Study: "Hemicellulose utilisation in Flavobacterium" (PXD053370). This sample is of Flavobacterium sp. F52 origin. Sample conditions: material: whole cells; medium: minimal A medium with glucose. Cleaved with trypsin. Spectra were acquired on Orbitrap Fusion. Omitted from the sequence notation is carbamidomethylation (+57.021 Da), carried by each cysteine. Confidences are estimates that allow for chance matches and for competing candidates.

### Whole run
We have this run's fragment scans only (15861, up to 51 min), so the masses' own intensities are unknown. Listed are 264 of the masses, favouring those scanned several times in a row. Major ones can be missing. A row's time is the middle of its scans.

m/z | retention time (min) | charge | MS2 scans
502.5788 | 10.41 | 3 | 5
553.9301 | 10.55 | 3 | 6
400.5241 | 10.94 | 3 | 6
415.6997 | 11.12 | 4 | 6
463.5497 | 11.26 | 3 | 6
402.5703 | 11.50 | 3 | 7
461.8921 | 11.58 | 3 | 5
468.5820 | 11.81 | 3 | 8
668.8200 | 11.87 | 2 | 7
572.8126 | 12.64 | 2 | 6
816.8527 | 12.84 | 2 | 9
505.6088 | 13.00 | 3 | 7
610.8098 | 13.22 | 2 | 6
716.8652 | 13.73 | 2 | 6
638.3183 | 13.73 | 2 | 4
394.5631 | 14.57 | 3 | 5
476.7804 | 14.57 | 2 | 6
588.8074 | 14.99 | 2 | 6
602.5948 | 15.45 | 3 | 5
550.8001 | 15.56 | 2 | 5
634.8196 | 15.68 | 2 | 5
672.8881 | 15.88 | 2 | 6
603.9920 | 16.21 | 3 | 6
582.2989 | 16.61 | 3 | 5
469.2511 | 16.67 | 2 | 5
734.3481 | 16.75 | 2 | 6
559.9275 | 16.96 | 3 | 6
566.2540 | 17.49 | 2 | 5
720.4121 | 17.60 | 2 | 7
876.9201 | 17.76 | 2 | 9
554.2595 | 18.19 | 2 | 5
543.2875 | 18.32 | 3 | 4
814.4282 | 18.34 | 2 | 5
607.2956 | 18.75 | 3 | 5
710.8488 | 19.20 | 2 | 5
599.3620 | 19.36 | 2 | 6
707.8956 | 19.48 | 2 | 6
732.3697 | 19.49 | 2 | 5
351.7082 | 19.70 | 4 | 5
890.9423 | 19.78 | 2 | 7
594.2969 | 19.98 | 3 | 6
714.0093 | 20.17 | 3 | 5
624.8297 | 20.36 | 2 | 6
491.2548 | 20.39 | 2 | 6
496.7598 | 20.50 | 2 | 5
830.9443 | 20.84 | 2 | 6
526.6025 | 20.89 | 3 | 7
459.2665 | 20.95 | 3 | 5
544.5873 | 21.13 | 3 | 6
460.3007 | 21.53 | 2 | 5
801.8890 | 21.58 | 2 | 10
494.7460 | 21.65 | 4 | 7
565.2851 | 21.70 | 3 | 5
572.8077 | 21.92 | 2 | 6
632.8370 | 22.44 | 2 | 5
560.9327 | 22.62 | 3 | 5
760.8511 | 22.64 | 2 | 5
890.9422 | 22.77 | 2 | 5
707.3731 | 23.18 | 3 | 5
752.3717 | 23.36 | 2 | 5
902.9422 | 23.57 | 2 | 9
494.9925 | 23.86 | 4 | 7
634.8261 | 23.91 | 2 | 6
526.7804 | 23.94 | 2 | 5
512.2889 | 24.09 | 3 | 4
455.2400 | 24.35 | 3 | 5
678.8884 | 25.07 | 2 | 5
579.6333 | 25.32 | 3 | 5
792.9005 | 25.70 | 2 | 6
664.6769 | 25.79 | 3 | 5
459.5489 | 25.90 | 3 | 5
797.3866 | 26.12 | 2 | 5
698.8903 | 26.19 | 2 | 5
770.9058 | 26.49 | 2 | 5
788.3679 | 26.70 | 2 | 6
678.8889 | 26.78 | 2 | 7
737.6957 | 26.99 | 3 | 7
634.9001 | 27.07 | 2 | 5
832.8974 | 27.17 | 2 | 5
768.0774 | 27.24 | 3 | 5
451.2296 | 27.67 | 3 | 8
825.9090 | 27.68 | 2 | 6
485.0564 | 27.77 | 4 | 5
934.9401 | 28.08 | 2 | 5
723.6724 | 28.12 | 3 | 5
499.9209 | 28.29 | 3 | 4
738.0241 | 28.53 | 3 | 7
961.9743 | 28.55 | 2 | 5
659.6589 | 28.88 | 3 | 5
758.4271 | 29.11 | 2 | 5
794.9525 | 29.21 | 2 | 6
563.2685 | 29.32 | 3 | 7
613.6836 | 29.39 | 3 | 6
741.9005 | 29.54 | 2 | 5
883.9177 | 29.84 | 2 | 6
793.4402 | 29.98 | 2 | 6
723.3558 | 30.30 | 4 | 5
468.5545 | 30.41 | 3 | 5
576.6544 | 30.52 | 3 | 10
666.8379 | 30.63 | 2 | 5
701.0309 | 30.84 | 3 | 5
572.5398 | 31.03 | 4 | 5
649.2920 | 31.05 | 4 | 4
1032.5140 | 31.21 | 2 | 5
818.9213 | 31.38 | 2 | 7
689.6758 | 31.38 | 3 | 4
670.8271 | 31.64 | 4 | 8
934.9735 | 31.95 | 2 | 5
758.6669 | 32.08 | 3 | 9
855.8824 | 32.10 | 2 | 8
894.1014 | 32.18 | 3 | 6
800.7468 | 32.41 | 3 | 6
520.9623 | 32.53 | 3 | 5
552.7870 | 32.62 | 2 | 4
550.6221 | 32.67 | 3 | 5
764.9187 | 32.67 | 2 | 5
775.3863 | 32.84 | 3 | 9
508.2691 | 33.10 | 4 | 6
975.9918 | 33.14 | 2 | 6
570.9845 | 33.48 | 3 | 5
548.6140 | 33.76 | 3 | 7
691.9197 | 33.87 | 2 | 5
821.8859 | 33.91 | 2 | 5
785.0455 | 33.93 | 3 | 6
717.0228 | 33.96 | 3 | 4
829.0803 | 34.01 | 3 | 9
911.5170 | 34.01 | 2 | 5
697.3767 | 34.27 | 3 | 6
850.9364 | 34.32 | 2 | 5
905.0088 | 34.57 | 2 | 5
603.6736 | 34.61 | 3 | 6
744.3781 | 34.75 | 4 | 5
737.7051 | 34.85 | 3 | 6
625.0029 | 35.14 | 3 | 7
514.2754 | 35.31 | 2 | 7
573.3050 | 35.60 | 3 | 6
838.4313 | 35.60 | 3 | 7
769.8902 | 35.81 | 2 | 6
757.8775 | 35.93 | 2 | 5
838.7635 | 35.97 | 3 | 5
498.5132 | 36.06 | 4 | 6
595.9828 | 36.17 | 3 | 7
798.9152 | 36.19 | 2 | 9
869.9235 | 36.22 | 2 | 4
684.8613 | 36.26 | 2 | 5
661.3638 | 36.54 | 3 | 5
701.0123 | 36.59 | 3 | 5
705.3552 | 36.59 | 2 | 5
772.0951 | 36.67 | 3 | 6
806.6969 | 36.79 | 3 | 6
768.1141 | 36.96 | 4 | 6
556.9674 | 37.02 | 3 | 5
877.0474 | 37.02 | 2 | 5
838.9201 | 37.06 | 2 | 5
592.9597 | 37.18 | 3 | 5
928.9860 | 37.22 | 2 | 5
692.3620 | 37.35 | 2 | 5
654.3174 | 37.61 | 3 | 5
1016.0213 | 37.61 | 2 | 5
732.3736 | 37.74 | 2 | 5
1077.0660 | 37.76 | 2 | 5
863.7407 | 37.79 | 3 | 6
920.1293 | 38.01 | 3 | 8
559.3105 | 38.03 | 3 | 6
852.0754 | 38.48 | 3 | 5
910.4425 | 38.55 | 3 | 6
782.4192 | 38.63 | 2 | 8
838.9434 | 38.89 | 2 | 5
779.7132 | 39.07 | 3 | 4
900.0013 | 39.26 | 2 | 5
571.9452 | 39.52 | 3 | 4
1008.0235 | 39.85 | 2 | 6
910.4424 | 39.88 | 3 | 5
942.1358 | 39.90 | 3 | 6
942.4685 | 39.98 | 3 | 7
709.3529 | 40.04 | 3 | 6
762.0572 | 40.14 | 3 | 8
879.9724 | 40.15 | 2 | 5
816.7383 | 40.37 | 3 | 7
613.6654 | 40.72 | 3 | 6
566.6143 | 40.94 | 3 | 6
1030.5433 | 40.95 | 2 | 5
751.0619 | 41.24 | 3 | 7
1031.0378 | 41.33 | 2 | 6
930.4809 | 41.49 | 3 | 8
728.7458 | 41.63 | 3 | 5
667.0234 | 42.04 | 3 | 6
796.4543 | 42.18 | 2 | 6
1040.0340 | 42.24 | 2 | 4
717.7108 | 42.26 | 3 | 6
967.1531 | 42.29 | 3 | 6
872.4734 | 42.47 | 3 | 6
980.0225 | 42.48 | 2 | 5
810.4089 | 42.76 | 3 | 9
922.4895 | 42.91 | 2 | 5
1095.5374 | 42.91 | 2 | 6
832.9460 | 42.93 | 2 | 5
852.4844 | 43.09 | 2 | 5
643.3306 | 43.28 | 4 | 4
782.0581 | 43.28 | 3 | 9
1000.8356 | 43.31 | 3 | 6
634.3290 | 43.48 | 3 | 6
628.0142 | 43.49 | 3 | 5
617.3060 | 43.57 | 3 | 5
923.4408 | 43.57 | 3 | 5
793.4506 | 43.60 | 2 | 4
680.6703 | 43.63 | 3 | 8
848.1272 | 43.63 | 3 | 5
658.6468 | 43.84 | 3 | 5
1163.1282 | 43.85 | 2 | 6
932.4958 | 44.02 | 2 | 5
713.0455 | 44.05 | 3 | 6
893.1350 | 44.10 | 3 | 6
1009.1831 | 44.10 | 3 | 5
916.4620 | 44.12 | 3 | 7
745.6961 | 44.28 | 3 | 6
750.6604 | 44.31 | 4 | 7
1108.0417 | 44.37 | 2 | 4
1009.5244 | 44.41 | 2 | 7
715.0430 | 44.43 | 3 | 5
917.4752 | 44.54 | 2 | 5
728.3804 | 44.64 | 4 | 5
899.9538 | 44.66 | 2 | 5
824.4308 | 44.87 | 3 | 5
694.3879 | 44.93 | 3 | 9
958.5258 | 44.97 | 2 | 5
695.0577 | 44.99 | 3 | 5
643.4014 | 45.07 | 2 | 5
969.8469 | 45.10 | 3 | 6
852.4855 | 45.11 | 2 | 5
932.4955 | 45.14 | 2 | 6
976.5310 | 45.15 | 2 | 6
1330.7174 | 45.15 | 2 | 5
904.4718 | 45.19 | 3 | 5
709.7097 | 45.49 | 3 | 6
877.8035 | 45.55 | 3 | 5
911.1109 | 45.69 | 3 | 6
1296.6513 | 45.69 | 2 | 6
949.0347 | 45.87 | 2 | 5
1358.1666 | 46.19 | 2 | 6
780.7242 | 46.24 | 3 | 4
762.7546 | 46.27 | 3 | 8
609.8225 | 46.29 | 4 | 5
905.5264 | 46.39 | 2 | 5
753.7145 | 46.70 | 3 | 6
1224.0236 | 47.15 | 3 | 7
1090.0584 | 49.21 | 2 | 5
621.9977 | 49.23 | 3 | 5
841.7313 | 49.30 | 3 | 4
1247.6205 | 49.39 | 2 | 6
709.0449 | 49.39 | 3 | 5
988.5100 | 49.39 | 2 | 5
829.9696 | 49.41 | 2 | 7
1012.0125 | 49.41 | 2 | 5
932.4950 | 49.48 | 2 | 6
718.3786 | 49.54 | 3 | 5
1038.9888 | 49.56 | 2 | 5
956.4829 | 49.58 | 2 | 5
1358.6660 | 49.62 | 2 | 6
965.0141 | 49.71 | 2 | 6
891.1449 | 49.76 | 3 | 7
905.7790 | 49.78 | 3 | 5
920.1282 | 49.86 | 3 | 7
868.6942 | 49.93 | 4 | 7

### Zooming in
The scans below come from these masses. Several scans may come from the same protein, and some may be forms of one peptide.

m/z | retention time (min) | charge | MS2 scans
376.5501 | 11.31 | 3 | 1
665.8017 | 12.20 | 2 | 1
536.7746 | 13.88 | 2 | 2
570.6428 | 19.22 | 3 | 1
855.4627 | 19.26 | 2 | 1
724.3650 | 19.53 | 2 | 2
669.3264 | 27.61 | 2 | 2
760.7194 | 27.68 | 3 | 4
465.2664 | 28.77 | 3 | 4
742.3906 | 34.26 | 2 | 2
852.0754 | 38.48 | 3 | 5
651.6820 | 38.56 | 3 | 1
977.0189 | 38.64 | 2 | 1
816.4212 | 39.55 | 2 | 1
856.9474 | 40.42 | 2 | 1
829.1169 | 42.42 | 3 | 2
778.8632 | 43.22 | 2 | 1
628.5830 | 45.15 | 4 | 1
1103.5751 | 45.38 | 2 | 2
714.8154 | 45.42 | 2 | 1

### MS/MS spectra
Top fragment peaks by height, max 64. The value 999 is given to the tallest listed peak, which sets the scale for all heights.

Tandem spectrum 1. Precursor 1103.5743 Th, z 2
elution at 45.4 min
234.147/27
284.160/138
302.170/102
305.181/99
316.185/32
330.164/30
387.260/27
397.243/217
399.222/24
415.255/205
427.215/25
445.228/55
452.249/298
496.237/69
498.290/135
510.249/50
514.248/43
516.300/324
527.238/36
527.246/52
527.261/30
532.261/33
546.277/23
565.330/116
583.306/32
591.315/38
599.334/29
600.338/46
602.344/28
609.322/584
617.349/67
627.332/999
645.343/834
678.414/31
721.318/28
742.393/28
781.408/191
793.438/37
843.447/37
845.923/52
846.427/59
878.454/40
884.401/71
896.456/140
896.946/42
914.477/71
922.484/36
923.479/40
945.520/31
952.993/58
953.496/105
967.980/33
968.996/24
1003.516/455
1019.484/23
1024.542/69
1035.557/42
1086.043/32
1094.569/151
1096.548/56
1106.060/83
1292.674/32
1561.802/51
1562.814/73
Top candidate: TVTITEPTAQEIEDLIFASK (confident, 99%)
From: Bifunctional purine biosynthesis protein PurH (purH, A0A444W3M2, Flavobacterium anhuiense)
Peak assignments:
ion	m/z
y2	234.147
y3	305.181
y4	452.249
y5	565.330
y6	678.414
y7	793.438
y8	922.484
y9	1035.557
y11	1292.674
y14	1561.802
y14(2+)	781.408
y15(2+)	845.923
y16(2+)	896.456
y17(2+)	952.993
y18(2+)	1003.516
b3	302.170
b4	415.255
b5	516.300
b6	645.343
b7	742.393
b8	843.447
b9	914.477
b3-H2O	284.160
b4-H2O	397.243
b5-H2O	498.290
b6-H2O	627.332
a4	387.260
a6	617.349
precursor-H2O(2+)	1094.569
TIT internal	316.185
TITE internal	445.228
PTAQE internal	527.246
y15(2+) M+1	846.427
y8 M+1	923.479
y17(2+) M+1	953.496
y14 M+1	1562.814

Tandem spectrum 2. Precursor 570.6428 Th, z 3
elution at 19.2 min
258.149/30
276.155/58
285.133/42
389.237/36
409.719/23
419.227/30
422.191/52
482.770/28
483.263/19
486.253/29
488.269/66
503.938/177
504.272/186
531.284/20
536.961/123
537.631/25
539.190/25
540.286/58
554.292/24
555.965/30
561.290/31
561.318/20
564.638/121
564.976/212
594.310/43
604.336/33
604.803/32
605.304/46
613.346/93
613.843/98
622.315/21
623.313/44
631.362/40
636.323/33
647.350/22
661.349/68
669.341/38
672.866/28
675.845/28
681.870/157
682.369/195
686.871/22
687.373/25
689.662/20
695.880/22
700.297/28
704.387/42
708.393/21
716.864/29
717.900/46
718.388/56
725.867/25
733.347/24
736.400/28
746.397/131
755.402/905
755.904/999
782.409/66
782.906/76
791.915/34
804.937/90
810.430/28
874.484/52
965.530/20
Top candidate: TVFHHLTKDELIEK (confident, 99%)
From: ATP-dependent RNA helicase DeaD (deaD, A0AAC9D7H2, Flavobacterium anhuiense)
Peak assignments:
ion	m/z
y2	276.155
y3	389.237
y5	631.362
y6	746.397
y7	874.484
y8(2+)	488.269
y10(2+)	613.346
y11(2+)	681.870
y12(2+)	755.402
y12(3+)	503.938
y13(2+)	804.937
y13(3+)	536.961
b5	622.315
b8(2+)	482.770
b9(2+)	540.286
b10(2+)	604.803
b11(2+)	661.349
b12(2+)	717.900
b13(2+)	782.409
y2-H2O	258.149
y10-H2O(2+)	604.336
y11-H2O(2+)	672.866
b7-H2O(2+)	409.719
b9-H2O(2+)	531.284
a5	594.310
precursor-H2O(3+)	564.638
precursor-NH3(3+)	564.976
FH internal	285.133
FHH internal	422.191
KDEL internal	486.253
y12(3+) M+1	504.272
b10(2+) M+1	605.304
y10(2+) M+1	613.843
y11(2+) M+1	682.369
y12(2+) M+1	755.904
b13(2+) M+1	782.906

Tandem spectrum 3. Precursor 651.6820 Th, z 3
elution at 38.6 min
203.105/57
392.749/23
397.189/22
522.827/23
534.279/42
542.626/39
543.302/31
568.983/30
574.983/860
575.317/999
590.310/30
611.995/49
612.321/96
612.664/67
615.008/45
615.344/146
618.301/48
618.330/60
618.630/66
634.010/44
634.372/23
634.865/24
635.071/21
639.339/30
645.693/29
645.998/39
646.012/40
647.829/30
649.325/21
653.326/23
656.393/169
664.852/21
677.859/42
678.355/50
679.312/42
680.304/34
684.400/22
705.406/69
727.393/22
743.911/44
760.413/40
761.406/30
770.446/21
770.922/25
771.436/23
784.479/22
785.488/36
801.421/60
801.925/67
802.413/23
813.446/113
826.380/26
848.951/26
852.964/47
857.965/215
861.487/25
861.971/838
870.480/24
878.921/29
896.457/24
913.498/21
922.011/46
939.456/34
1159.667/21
Top candidate: TEPSEHLDFIKPLLEGK (fairly confident, 90%)
Peak assignments:
ion	m/z
y6	656.393
y7	784.479
y7(2+)	392.749
y9(2+)	522.827
y10	1159.667
y12(2+)	705.406
y14(2+)	813.446
y15(2+)	861.971
y15(3+)	574.983
b11(2+)	649.325
y13-NH3(2+)	761.406
y15-H2O(2+)	852.964
b14-H2O(2+)	801.925
b14-NH3(2+)	802.413
a2	203.105
precursor-NH3(3+)	646.012
y15(3+) M+1	575.317

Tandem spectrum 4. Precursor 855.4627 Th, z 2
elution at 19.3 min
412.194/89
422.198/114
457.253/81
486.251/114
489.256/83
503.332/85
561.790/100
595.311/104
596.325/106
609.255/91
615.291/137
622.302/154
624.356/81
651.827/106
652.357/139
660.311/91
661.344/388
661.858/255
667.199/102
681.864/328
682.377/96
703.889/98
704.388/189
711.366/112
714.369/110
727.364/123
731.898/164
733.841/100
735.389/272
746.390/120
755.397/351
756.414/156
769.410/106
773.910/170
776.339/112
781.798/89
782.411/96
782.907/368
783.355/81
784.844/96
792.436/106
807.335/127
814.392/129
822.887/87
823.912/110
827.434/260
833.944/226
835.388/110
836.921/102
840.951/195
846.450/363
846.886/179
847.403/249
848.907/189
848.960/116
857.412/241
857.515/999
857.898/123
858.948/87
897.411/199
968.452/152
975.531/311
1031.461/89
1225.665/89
The same neutral mass as scan 2, at another charge and at about the same time. The peaks in common include that scan's b5, b11(2+), b13(2+), y6, y11(2+) and y12(2+).
Top candidate: TVFHHLTKDELIEK (confident, 99%)
From: ATP-dependent RNA helicase DeaD (deaD, A0AAC9D7H2, Flavobacterium anhuiense)
Peak assignments:
ion	m/z
y6	746.390
y8	975.531
y10	1225.665
y11(2+)	681.864
y12(2+)	755.397
b5	622.302
b6	735.389
b11(2+)	661.344
b13(2+)	782.411
b13-NH3(2+)	773.910
precursor-H2O(2+)	846.450
KDEL internal	486.251
HHLT internal	489.256

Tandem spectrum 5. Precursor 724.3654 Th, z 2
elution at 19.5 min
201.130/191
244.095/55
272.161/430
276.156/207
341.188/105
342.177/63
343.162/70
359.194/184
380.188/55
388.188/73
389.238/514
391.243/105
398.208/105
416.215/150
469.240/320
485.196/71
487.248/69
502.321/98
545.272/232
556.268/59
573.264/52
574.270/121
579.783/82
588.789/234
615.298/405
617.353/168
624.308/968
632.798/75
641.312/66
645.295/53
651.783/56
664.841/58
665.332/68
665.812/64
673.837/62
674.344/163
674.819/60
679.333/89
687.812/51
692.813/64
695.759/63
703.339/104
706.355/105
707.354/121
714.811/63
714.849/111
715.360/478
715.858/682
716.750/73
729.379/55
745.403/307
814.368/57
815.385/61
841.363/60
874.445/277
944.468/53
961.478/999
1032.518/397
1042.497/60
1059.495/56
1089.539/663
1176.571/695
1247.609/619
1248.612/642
Top candidate: TVASGASEQDIIEK (confident, 99%)
From: Bifunctional purine biosynthesis protein PurH (purH, A0A444W3M2, Flavobacterium anhuiense)
Peak assignments:
ion	m/z
y2	276.156
y3	389.238
y4	502.321
y5	617.353
y6	745.403
y7	874.445
y8	961.478
y9	1032.518
y10	1089.539
y10(2+)	545.272
y11	1176.571
y11(2+)	588.789
y12	1247.609
y12(2+)	624.308
y13(2+)	673.837
b3	272.161
b4	359.194
b5	416.215
b6	487.248
b11	1059.495
y8-NH3	944.468
y11-H2O(2+)	579.783
y12-H2O(2+)	615.298
y13-H2O(2+)	664.841
y13-NH3(2+)	665.332
b4-H2O	341.188
b5-H2O	398.208
b6-H2O	469.240
b7-H2O	556.268
b9-NH3	814.368
precursor-H2O(2+)	715.360
precursor-NH3(2+)	715.858
y12 M+1	1248.612

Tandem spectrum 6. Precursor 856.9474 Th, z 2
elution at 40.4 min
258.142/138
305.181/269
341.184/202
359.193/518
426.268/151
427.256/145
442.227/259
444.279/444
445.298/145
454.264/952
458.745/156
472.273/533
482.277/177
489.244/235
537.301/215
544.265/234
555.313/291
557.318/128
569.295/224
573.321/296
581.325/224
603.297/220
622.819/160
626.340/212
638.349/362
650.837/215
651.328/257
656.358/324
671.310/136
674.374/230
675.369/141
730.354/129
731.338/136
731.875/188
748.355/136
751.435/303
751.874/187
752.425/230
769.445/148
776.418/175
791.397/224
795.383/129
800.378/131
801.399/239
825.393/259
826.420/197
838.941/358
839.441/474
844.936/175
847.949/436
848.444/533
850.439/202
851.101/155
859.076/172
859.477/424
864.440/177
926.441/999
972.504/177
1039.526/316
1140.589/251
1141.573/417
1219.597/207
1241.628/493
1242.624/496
Top candidate: LGSTITTITEDYLSAK (confident, 99%)
Peak assignments:
ion	m/z
y3	305.181
y5	581.325
y7	825.393
y8	926.441
y9	1039.526
y10	1140.589
y11	1241.628
b3	258.142
b4	359.193
b5	472.273
b6	573.321
b7	674.374
y15-H2O(2+)	791.397
b4-H2O	341.184
b5-H2O	454.264
b6-H2O	555.313
b7-H2O	656.358
b8-H2O	769.445
a5	444.279
precursor-H2O(2+)	847.949
precursor-NH3(2+)	848.444
y11 M+1	1242.624

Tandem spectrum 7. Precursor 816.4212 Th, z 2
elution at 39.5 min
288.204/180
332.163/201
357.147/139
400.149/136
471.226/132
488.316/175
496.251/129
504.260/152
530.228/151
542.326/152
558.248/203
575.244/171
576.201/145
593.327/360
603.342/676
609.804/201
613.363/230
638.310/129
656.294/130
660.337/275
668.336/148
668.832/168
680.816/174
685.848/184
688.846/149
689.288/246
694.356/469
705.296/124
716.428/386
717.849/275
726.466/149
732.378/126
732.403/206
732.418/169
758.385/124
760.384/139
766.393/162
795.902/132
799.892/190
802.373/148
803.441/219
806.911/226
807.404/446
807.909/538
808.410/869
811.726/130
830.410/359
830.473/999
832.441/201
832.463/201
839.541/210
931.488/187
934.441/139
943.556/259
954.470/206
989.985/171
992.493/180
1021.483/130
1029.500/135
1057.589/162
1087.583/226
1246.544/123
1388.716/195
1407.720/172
Top candidate: IMSDQNLNIDSIIR (confident, 99%)
Peak assignments:
ion	m/z
y2	288.204
y4	488.316
y5	603.342
y6	716.428
y7	830.473
y8	943.556
y9	1057.589
y10(2+)	593.327
y12(2+)	694.356
b3	332.163
b5	575.244
b6	689.288
b7	802.373
b9	1029.500
y12-NH3(2+)	685.848
precursor-H2O(2+)	807.404
precursor-NH3(2+)	807.909
precursor-NH3(2+) M+1	808.410

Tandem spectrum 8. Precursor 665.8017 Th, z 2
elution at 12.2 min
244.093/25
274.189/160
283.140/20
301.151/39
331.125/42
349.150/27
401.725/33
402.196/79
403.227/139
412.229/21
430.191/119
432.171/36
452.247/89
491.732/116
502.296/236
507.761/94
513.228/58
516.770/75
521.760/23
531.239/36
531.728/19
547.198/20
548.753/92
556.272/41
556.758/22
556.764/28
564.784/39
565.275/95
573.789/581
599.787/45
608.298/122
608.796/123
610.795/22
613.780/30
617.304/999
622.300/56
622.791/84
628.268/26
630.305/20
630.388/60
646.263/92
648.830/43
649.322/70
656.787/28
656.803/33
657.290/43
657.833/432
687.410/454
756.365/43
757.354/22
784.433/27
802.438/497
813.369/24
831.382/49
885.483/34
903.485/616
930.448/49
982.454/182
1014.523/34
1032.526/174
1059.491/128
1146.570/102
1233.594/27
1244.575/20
Top candidate: SFNPESEQHQK (fairly confident, 90%)
From: GSCFA family protein (BB050_00705, A0AAC9GGX0, Flavobacterium anhuiense)
Peak assignments:
ion	m/z
y3	412.229
y6	756.365
y8	982.454
y8(2+)	491.732
y9(2+)	548.753
b3	349.150
y10-NH3(2+)	613.780
precursor-H2O(2+)	656.803
precursor-NH3(2+)	657.290

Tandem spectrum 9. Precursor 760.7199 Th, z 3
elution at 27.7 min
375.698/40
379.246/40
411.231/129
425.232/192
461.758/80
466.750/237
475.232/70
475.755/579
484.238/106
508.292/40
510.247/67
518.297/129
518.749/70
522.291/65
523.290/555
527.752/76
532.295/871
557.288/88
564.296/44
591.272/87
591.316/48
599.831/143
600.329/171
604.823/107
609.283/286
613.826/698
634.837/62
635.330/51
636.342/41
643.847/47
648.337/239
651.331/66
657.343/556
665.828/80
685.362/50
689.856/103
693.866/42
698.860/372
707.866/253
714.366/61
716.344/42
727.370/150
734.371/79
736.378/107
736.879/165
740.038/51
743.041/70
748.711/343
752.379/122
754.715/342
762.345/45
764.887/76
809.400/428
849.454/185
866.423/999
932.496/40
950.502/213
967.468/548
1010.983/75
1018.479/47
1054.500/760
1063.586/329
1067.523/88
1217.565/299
Top candidate: KLHEQNVTLYSTGGTEDFIK (confident, 99%)
From: Bifunctional purine biosynthesis protein PurH (purH, A0A444W3M2, Flavobacterium anhuiense)
Peak assignments:
ion	m/z
y4	522.291
y5	651.331
y6	752.379
y7	809.400
y8	866.423
y9	967.468
y9(2+)	484.238
y10	1054.500
y10(2+)	527.752
y11	1217.565
y11(2+)	609.283
y12(2+)	665.828
y13(2+)	716.344
b3	379.246
b5	636.342
b6(2+)	375.698
b7	849.454
b7(2+)	425.232
b8	950.502
b8(2+)	475.755
b9	1063.586
b9(2+)	532.295
b10(2+)	613.826
b11(2+)	657.343
b12(2+)	707.866
b13(2+)	736.378
b14(2+)	764.887
b18(2+)	1010.983
b19(2+)	1067.523
y6-H2O	734.371
y9-H2O(2+)	475.232
y10-H2O(2+)	518.749
b8-H2O	932.496
b8-H2O(2+)	466.750
b9-H2O(2+)	523.290
b10-H2O(2+)	604.823
b11-H2O(2+)	648.337
b12-H2O(2+)	698.860
b13-H2O(2+)	727.370
precursor-H2O(3+)	754.715
b13(2+) M+1	736.879

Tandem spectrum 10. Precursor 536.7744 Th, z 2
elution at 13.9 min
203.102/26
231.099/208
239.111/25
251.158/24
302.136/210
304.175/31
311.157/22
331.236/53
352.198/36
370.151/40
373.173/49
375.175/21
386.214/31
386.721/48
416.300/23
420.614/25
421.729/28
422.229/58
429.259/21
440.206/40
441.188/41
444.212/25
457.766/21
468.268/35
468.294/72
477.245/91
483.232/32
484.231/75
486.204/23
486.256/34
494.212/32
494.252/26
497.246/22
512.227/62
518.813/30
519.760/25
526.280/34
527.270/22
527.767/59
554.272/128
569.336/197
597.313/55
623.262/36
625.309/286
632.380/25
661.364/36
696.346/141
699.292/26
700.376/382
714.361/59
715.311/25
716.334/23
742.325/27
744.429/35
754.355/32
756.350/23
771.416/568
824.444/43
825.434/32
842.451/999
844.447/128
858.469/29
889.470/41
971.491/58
Top candidate: TEAAMTHLAK (confident, 99%)
From: Pseudouridine synthase (SAMN02927916_1311, A0ABY0LGW1, Flavobacterium anhuiense)
Peak assignments:
ion	m/z
y3	331.236
y4	468.294
y5	569.336
y6	700.376
y7	771.416
y7(2+)	386.214
y8	842.451
y8(2+)	421.729
y9	971.491
y9(2+)	486.256
b2	231.099
b3	302.136
b4	373.173
b7	742.325
y8-H2O	824.444
y8-NH3	825.434
y9-H2O(2+)	477.245
b5-H2O	486.204
a2	203.102
precursor-H2O(2+)	527.767
THL internal	352.198

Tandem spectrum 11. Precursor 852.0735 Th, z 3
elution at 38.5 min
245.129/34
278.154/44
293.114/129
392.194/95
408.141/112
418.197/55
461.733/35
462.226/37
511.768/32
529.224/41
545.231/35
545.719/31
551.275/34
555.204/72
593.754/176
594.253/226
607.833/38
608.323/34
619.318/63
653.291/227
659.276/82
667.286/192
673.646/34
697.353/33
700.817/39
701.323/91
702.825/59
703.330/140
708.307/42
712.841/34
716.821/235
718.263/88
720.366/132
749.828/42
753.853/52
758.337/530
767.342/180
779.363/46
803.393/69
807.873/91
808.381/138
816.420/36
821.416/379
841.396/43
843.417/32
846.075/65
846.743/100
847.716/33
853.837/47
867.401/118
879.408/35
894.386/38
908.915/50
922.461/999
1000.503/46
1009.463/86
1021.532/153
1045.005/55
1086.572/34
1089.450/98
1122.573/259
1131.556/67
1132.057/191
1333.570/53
Top candidate: YEDFYKNEPFVTVTTTNINMK (leaning, 75%)
Peak assignments:
ion	m/z
y2	278.154
y3	392.194
y5	619.318
y6	720.366
y7	821.416
y8	922.461
y8(2+)	461.733
y9	1021.532
y10	1122.573
y17(2+)	1000.503
y19(2+)	1131.556
b2	293.114
b3	408.141
b4	555.204
b5	718.263
b8	1089.450
b8(2+)	545.231
b9(2+)	593.754
b10	1333.570
b10(2+)	667.286
b11(2+)	716.821
b12(2+)	767.342
b14(2+)	867.401
y6-NH3	703.330
y7-H2O	803.393
b11-NH3(2+)	708.307
b12-H2O(2+)	758.337
b13-H2O(2+)	807.873
b15-H2O(2+)	908.915
precursor-H2O(3+)	846.075
PF internal	245.129
b9(2+) M+1	594.253
b13-H2O(2+) M+1	808.381

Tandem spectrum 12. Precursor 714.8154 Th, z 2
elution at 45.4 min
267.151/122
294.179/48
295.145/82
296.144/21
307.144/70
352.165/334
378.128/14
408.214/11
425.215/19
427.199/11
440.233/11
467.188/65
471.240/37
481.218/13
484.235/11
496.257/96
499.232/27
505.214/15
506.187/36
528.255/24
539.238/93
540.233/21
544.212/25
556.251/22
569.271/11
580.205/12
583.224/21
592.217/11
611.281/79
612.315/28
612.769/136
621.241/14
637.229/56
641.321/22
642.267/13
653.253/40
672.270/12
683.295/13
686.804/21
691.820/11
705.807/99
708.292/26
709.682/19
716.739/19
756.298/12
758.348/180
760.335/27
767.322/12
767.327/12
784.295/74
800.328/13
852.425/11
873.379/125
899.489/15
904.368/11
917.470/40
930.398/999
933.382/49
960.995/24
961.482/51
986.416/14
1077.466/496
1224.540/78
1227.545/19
Top candidate: GFFFGDFDAMFK (confident, 99%)
From: Bifunctional purine biosynthesis protein PurH (purH, A0A444W3M2, Flavobacterium anhuiense)
Peak assignments:
ion	m/z
y2	294.179
y3	425.215
y4	496.257
y5	611.281
y6	758.348
y7	873.379
y8	930.398
y9	1077.466
y9(2+)	539.238
y10	1224.540
y10(2+)	612.769
b3	352.165
b4	499.232
b5	556.251
b8	933.382
b4-H2O	481.218
b7-H2O	800.328
b9-H2O	986.416
a4	471.240
a5	528.255
precursor-H2O(2+)	705.807
FF internal	295.145
DFD internal	378.128
FFGD internal	467.188

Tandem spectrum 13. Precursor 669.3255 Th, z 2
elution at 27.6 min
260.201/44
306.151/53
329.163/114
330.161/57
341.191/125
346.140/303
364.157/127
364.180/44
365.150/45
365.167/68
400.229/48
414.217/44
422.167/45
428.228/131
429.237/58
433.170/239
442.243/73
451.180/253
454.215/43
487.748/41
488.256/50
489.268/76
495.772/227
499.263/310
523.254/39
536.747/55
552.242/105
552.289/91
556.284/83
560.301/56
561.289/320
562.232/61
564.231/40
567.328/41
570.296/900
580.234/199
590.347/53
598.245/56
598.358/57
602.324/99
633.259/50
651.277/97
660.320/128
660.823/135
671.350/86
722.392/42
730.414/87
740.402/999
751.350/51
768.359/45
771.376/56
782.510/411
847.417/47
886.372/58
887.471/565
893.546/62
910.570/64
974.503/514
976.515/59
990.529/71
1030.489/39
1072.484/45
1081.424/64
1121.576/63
Top candidate: DTFSFAVAGTHGK (confident, 99%)
Peak assignments:
ion	m/z
y3	341.191
y4	442.243
y5	499.263
y6	570.296
y8	740.402
y9	887.471
y10	974.503
y10(2+)	487.748
y11	1121.576
y11(2+)	561.289
b3	364.157
b4	451.180
b5	598.245
b7	768.359
y6-H2O	552.289
y8-H2O	722.392
b3-H2O	346.140
b4-H2O	433.170
b5-H2O	580.234
b6-H2O	651.277
precursor-H2O(2+)	660.320
precursor-NH3(2+)	660.823

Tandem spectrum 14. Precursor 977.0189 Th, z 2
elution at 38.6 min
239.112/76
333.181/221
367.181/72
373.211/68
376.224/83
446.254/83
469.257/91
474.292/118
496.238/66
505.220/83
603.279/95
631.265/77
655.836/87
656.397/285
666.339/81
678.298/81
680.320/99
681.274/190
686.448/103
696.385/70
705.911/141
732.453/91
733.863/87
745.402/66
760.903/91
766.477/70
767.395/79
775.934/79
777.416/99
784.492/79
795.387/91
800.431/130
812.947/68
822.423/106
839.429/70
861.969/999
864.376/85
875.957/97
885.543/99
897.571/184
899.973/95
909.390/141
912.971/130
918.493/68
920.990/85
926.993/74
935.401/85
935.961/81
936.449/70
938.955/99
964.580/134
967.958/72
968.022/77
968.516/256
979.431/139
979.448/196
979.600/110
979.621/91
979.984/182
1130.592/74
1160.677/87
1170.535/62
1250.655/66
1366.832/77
The same neutral mass as scan 3, at another charge and at about the same time. Shared peaks include that scan's y6, y7 and y15(2+).
Top candidate: TEPSEHLDFIKPLLEGK (confident, 99%)
Peak assignments:
ion	m/z
y3	333.181
y4	446.254
y6	656.397
y7	784.492
y8	897.571
y15(2+)	861.969
b6	681.274
b8	909.390
y7-H2O	766.477
b13-H2O(2+)	745.402
precursor-H2O(2+)	968.022
precursor-NH3(2+)	968.516

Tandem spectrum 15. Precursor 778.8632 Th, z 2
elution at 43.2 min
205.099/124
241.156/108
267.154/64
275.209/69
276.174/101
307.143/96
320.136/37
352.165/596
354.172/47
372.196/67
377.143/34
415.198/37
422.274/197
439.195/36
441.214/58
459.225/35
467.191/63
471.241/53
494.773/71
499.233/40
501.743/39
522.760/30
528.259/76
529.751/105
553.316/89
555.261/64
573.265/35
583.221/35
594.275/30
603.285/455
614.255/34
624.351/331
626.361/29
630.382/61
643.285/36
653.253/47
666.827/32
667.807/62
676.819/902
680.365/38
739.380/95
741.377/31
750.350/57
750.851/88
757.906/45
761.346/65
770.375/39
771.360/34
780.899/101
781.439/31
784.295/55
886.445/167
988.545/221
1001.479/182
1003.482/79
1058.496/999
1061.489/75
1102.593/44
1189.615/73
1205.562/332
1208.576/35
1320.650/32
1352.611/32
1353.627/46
Against scan 12, the neutral mass is about 128.10 Da heavier. Shared peaks include scan 12's b3 and b4. Shifted by that mass: that scan's y2 to 422.274 (y3 here), y3 to 553.316 (y4 here), y4 to 624.351 (y5 here), y5 to 739.380 (y6 here), y6 to 886.445 (y7 here).
Top candidate: GFFFGDFDAMFKK (confident, 99%)
From: Bifunctional purine biosynthesis protein PurH (purH, A0A444W3M2, Flavobacterium anhuiense)
Peak assignments:
ion	m/z
y2	275.209
y3	422.274
y4	553.316
y5	624.351
y6	739.380
y7	886.445
y8	1001.479
y9	1058.496
y9(2+)	529.751
y10	1205.562
y10(2+)	603.285
y11(2+)	676.819
y12(2+)	750.350
b2	205.099
b3	352.165
b4	499.233
y10-H2O(2+)	594.275
y11-H2O(2+)	667.807
a4	471.241
FFGD internal	467.191
y12(2+) M+1	750.851

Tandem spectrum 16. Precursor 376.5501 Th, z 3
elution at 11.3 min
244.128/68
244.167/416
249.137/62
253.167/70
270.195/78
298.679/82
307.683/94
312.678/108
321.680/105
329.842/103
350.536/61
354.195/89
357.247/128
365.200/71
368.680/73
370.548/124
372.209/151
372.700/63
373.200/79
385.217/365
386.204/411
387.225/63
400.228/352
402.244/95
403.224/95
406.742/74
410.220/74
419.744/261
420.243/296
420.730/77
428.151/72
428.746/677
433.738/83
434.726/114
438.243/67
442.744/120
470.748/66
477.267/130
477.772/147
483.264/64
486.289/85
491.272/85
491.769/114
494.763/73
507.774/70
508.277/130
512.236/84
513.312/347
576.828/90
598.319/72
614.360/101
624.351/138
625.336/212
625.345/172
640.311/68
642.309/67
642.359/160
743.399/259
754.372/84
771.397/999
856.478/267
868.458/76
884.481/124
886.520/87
Top candidate: LRDKEEIPK (confident, 99%)
From: Aminopeptidase YsdC (ysdC, A0AAC9GJQ5, Flavobacterium anhuiense)
Peak assignments:
ion	m/z
y2	244.167
y3	357.247
y4	486.289
y8(2+)	507.774
b2	270.195
b3	385.217
b4	513.312
b5	642.359
b5(2+)	321.680
b6	771.397
b6(2+)	386.204
b7	884.481
b7(2+)	442.744
b8(2+)	491.272
y5-NH3	598.319
y7-H2O(2+)	420.730
b2-NH3	253.167
b5-H2O	624.351
b5-NH3	625.336
b5-H2O(2+)	312.678
b6-NH3	754.372
b7-H2O(2+)	433.738
a5	614.360
a6	743.399
precursor-H2O(3+)	370.548
DK internal	244.128
RDK internal	400.228

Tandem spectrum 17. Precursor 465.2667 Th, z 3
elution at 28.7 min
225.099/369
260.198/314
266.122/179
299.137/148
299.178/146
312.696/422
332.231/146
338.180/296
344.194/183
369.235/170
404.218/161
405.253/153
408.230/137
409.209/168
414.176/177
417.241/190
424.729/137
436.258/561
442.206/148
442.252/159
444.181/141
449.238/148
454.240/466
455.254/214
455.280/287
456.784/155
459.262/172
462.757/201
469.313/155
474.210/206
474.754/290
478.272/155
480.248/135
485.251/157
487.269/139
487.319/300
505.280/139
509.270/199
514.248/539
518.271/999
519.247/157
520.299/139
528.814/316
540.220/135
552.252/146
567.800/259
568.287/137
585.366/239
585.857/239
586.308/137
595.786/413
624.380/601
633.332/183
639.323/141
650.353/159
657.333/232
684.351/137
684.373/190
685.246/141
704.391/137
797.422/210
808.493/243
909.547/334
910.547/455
Top candidate: SHLFTALHQVLK (confident, 99%)
From: GSCFA family protein (BB050_00705, A0AAC9GGX0, Flavobacterium anhuiense)
Peak assignments:
ion	m/z
y2	260.198
y4	487.319
y5	624.380
y5(2+)	312.696
y6(2+)	369.235
y7	808.493
y8	909.547
y8(2+)	455.280
y9(2+)	528.814
y10(2+)	585.366
y11(3+)	436.258
b2	225.099
b3	338.180
b4	485.251
b5	586.308
b6	657.333
b8(2+)	454.240
b9(2+)	518.271
b10(2+)	567.800
y4-H2O	469.313
y9-NH3(2+)	520.299
b5-H2O	568.287
b6-H2O	639.323
b9-H2O(2+)	509.270
precursor-H2O(3+)	459.262
HQ internal	266.122
LHQV internal	478.272

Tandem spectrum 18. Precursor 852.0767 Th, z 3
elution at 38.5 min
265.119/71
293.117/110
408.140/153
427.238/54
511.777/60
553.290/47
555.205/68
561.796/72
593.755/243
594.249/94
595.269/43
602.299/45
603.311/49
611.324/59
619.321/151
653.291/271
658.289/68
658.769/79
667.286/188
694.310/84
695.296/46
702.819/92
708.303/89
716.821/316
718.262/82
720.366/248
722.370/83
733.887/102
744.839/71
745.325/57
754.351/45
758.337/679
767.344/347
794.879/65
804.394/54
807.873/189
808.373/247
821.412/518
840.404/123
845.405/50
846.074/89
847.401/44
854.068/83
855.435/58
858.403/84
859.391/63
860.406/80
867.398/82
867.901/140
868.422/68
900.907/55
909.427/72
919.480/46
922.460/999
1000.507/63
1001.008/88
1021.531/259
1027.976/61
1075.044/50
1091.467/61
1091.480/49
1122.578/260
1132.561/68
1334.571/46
Top candidate: YEDFYKNEPFVTVTTTNINMK (leaning, 75%)
Peak assignments:
ion	m/z
y5	619.321
y6	720.366
y7	821.412
y8	922.460
y9	1021.531
y10	1122.578
y10(2+)	561.796
y11(2+)	611.324
y17(2+)	1000.507
b3	408.140
b4	555.205
b5	718.262
b9(2+)	593.755
b10(2+)	667.286
b11(2+)	716.821
b12(2+)	767.344
b14(2+)	867.398
y5-NH3	602.299
y7-NH3	804.394
b10-H2O(2+)	658.289
b10-NH3(2+)	658.769
b11-NH3(2+)	708.303
b12-H2O(2+)	758.337
b13-H2O(2+)	807.873
b13-NH3(2+)	808.373
b14-H2O(2+)	858.403
a2	265.119
precursor-H2O(3+)	846.074
b14(2+) M+1	867.901
y17(2+) M+1	1001.008

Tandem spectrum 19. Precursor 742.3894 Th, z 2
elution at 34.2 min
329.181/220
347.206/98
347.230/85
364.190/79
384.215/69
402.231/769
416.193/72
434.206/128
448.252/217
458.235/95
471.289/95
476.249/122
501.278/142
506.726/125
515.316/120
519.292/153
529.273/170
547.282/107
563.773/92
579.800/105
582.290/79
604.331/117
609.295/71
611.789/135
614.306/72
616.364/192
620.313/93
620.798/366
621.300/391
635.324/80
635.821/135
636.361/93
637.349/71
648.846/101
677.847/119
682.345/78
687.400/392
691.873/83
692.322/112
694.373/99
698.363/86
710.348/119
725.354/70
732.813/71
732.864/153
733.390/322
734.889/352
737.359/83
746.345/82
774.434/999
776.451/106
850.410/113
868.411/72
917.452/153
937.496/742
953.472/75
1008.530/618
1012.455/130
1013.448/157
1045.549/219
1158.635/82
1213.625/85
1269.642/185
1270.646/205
Top candidate: TLGGFAYSATLPSAK (confident, 99%)
From: Membrane protein insertase YidC (yidC, A0ABY0LIV7, Flavobacterium anhuiense)
Peak assignments:
ion	m/z
y4	402.231
y5	515.316
y6	616.364
y7	687.400
y8	774.434
y9	937.496
y10	1008.530
y13	1269.642
y13(2+)	635.324
y14(2+)	691.873
b4	329.181
b5	476.249
b6	547.282
b7	710.348
b9	868.411
b5-H2O	458.235
b6-H2O	529.273
b9-H2O	850.410
a5	448.252
a6	519.292
precursor-H2O(2+)	733.390
y13 M+1	1270.646

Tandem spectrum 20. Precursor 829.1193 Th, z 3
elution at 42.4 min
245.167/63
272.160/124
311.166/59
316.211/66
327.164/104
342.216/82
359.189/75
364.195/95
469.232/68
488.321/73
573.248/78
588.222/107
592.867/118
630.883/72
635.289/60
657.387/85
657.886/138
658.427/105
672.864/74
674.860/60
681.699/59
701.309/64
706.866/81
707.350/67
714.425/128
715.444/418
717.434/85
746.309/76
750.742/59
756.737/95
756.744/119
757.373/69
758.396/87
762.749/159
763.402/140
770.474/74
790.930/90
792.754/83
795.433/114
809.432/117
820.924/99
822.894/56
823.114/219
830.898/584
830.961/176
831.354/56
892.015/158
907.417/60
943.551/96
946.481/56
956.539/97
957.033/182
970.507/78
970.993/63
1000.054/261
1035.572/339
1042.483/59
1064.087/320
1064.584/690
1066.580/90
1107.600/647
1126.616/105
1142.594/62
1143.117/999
Compared with scan 5, the neutral mass is about 1037.62 Da heavier. Shared peaks include that scan's b3 and b4. Shifted by that mass, divided by the ion's charge: scan 5's y10(2+) to 1064.087 (y20(2+) here), y11(2+) to 1107.600 (y21(2+) here), y12(2+) to 1143.117 (y22(2+) here).
Top candidate: TVASGASEQDIIEKIDIGGISLIR (confident, 99%)
From: Bifunctional purine biosynthesis protein PurH (purH, A0A444W3M2, Flavobacterium anhuiense)
Peak assignments:
ion	m/z
y4	488.321
y6	658.427
y7	715.444
y9	943.551
y11(2+)	592.867
y12(2+)	657.387
y14(2+)	770.474
y16(2+)	892.015
y17(2+)	956.539
y18(2+)	1000.054
y19(2+)	1035.572
y20(2+)	1064.087
y21(2+)	1107.600
y22(2+)	1143.117
y23(3+)	795.433
b3	272.160
b4	359.189
b6-H2O	469.232
precursor-H2O(3+)	823.114
y17(2+) M+1	957.033
y20(2+) M+1	1064.584

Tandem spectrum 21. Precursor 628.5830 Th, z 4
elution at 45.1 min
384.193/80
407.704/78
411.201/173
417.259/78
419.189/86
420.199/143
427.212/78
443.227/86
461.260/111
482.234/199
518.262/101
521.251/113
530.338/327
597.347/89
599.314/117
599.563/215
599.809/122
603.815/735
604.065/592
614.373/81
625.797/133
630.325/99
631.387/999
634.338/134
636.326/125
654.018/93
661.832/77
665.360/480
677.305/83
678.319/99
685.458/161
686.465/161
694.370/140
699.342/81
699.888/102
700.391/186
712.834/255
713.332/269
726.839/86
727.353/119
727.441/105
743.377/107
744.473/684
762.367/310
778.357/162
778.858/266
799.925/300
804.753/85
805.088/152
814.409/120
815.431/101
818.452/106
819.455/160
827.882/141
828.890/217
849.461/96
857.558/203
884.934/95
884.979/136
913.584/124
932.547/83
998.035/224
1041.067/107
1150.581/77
Top candidate: VPAYSPQAVAEHAMAMILTLNRK (confident, 99%)
From: D-isomer specific 2-hydroxyacid dehydrogenase (NU08_1224, A0A444W0Z3, Flavobacterium anhuiense)
Peak assignments:
ion	m/z
y3	417.259
y4	530.338
y5	631.387
y6	744.473
y7	857.558
y12(2+)	699.888
y14(2+)	799.925
y15(2+)	849.461
y16(2+)	884.979
y18(3+)	665.360
y19(3+)	694.370
y22(3+)	804.753
y22(4+)	603.815
b5	518.262
b7	743.377
b8	814.409
b14(2+)	726.839
b15(2+)	762.367
b16(2+)	827.882
y6-NH3	727.441
PAYS internal	419.189
y22(4+) M+1	604.065
y22(3+) M+1	805.088

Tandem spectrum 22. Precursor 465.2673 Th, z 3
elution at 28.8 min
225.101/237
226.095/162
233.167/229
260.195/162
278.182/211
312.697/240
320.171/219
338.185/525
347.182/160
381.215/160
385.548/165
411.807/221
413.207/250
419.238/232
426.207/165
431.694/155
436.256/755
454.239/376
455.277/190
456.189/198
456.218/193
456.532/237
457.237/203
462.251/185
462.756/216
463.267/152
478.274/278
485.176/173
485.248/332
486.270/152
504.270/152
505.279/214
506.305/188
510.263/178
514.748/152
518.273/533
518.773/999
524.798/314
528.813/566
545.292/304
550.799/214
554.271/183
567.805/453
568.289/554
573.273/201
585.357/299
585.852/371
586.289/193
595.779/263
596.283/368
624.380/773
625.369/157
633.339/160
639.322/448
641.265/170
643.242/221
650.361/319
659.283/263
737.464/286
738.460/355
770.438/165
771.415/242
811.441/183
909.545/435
Same precursor as scan 17 and at about the same time. Shared peaks include that scan's y2, y5, y5(2+), y8, y8(2+), y9(2+), y10(2+) and y11(3+).
Top candidate: SHLFTALHQVLK (confident, 99%)
From: GSCFA family protein (BB050_00705, A0AAC9GGX0, Flavobacterium anhuiense)
Peak assignments:
ion	m/z
y2	260.195
y5	624.380
y5(2+)	312.697
y6	737.464
y8	909.545
y8(2+)	455.277
y9(2+)	528.813
y10(2+)	585.357
y11(3+)	436.256
b2	225.101
b3	338.185
b4	485.248
b5	586.289
b8(2+)	454.239
b9(2+)	518.273
b10(2+)	567.805
b3-H2O	320.171
b5-H2O	568.289
b6-H2O	639.322
LHQV internal	478.274

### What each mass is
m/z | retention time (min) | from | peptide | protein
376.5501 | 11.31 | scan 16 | LRDKEEIPK | ysdC
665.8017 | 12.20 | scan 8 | SFNPESEQHQK | GSCFA family protein (A0AAC9GGX0)
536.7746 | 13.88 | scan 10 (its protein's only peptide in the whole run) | TEAAMTHLAK | Pseudouridine synthase (A0ABY0LGW1) (rests on one peptide)
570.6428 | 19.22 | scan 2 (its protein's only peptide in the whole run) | TVFHHLTKDELIEK | deaD (rests on one peptide)
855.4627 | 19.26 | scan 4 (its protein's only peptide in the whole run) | TVFHHLTKDELIEK | deaD (rests on one peptide)
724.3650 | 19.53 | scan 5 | TVASGASEQDIIEK | purH
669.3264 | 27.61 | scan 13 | DTFSFAVAGTHGK | -
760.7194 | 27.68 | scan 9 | KLHEQNVTLYSTGGTEDFIK | purH
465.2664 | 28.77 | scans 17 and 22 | SHLFTALHQVLK | GSCFA family protein (A0AAC9GGX0)
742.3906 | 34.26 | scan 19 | TLGGFAYSATLPSAK | yidC
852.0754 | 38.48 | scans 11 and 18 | YEDFYKNEPFVTVTTTNINMK (uncertain) | -
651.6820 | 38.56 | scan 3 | TEPSEHLDFIKPLLEGK | -
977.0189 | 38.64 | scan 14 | TEPSEHLDFIKPLLEGK | -
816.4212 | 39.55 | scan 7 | IMSDQNLNIDSIIR | -
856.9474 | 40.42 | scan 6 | LGSTITTITEDYLSAK | -
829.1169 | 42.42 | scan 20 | TVASGASEQDIIEKIDIGGISLIR | purH
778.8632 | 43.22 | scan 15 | GFFFGDFDAMFKK | purH
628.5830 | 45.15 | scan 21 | VPAYSPQAVAEHAMAMILTLNRK | D-isomer specific 2-hydroxyacid dehydrogenase (A0A444W0Z3)
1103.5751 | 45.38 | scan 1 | TVTITEPTAQEIEDLIFASK | purH
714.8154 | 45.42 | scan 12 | GFFFGDFDAMFK | purH

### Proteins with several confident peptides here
- Scans 1, 5, 9, 12, 15 and 20: 6 peptides of Bifunctional purine biosynthesis protein PurH (purH, A0A444W3M2, Flavobacterium anhuiense). These scans cover residues 26-45, 113-136, 222-234 and 382-401 of its 508 residues.
- Scans 8, 17 and 22: 2 peptides of GSCFA family protein (BB050_00705, A0AAC9GGX0, Flavobacterium anhuiense). These scans cover residues 203-214 and 288-298 of its 319 residues.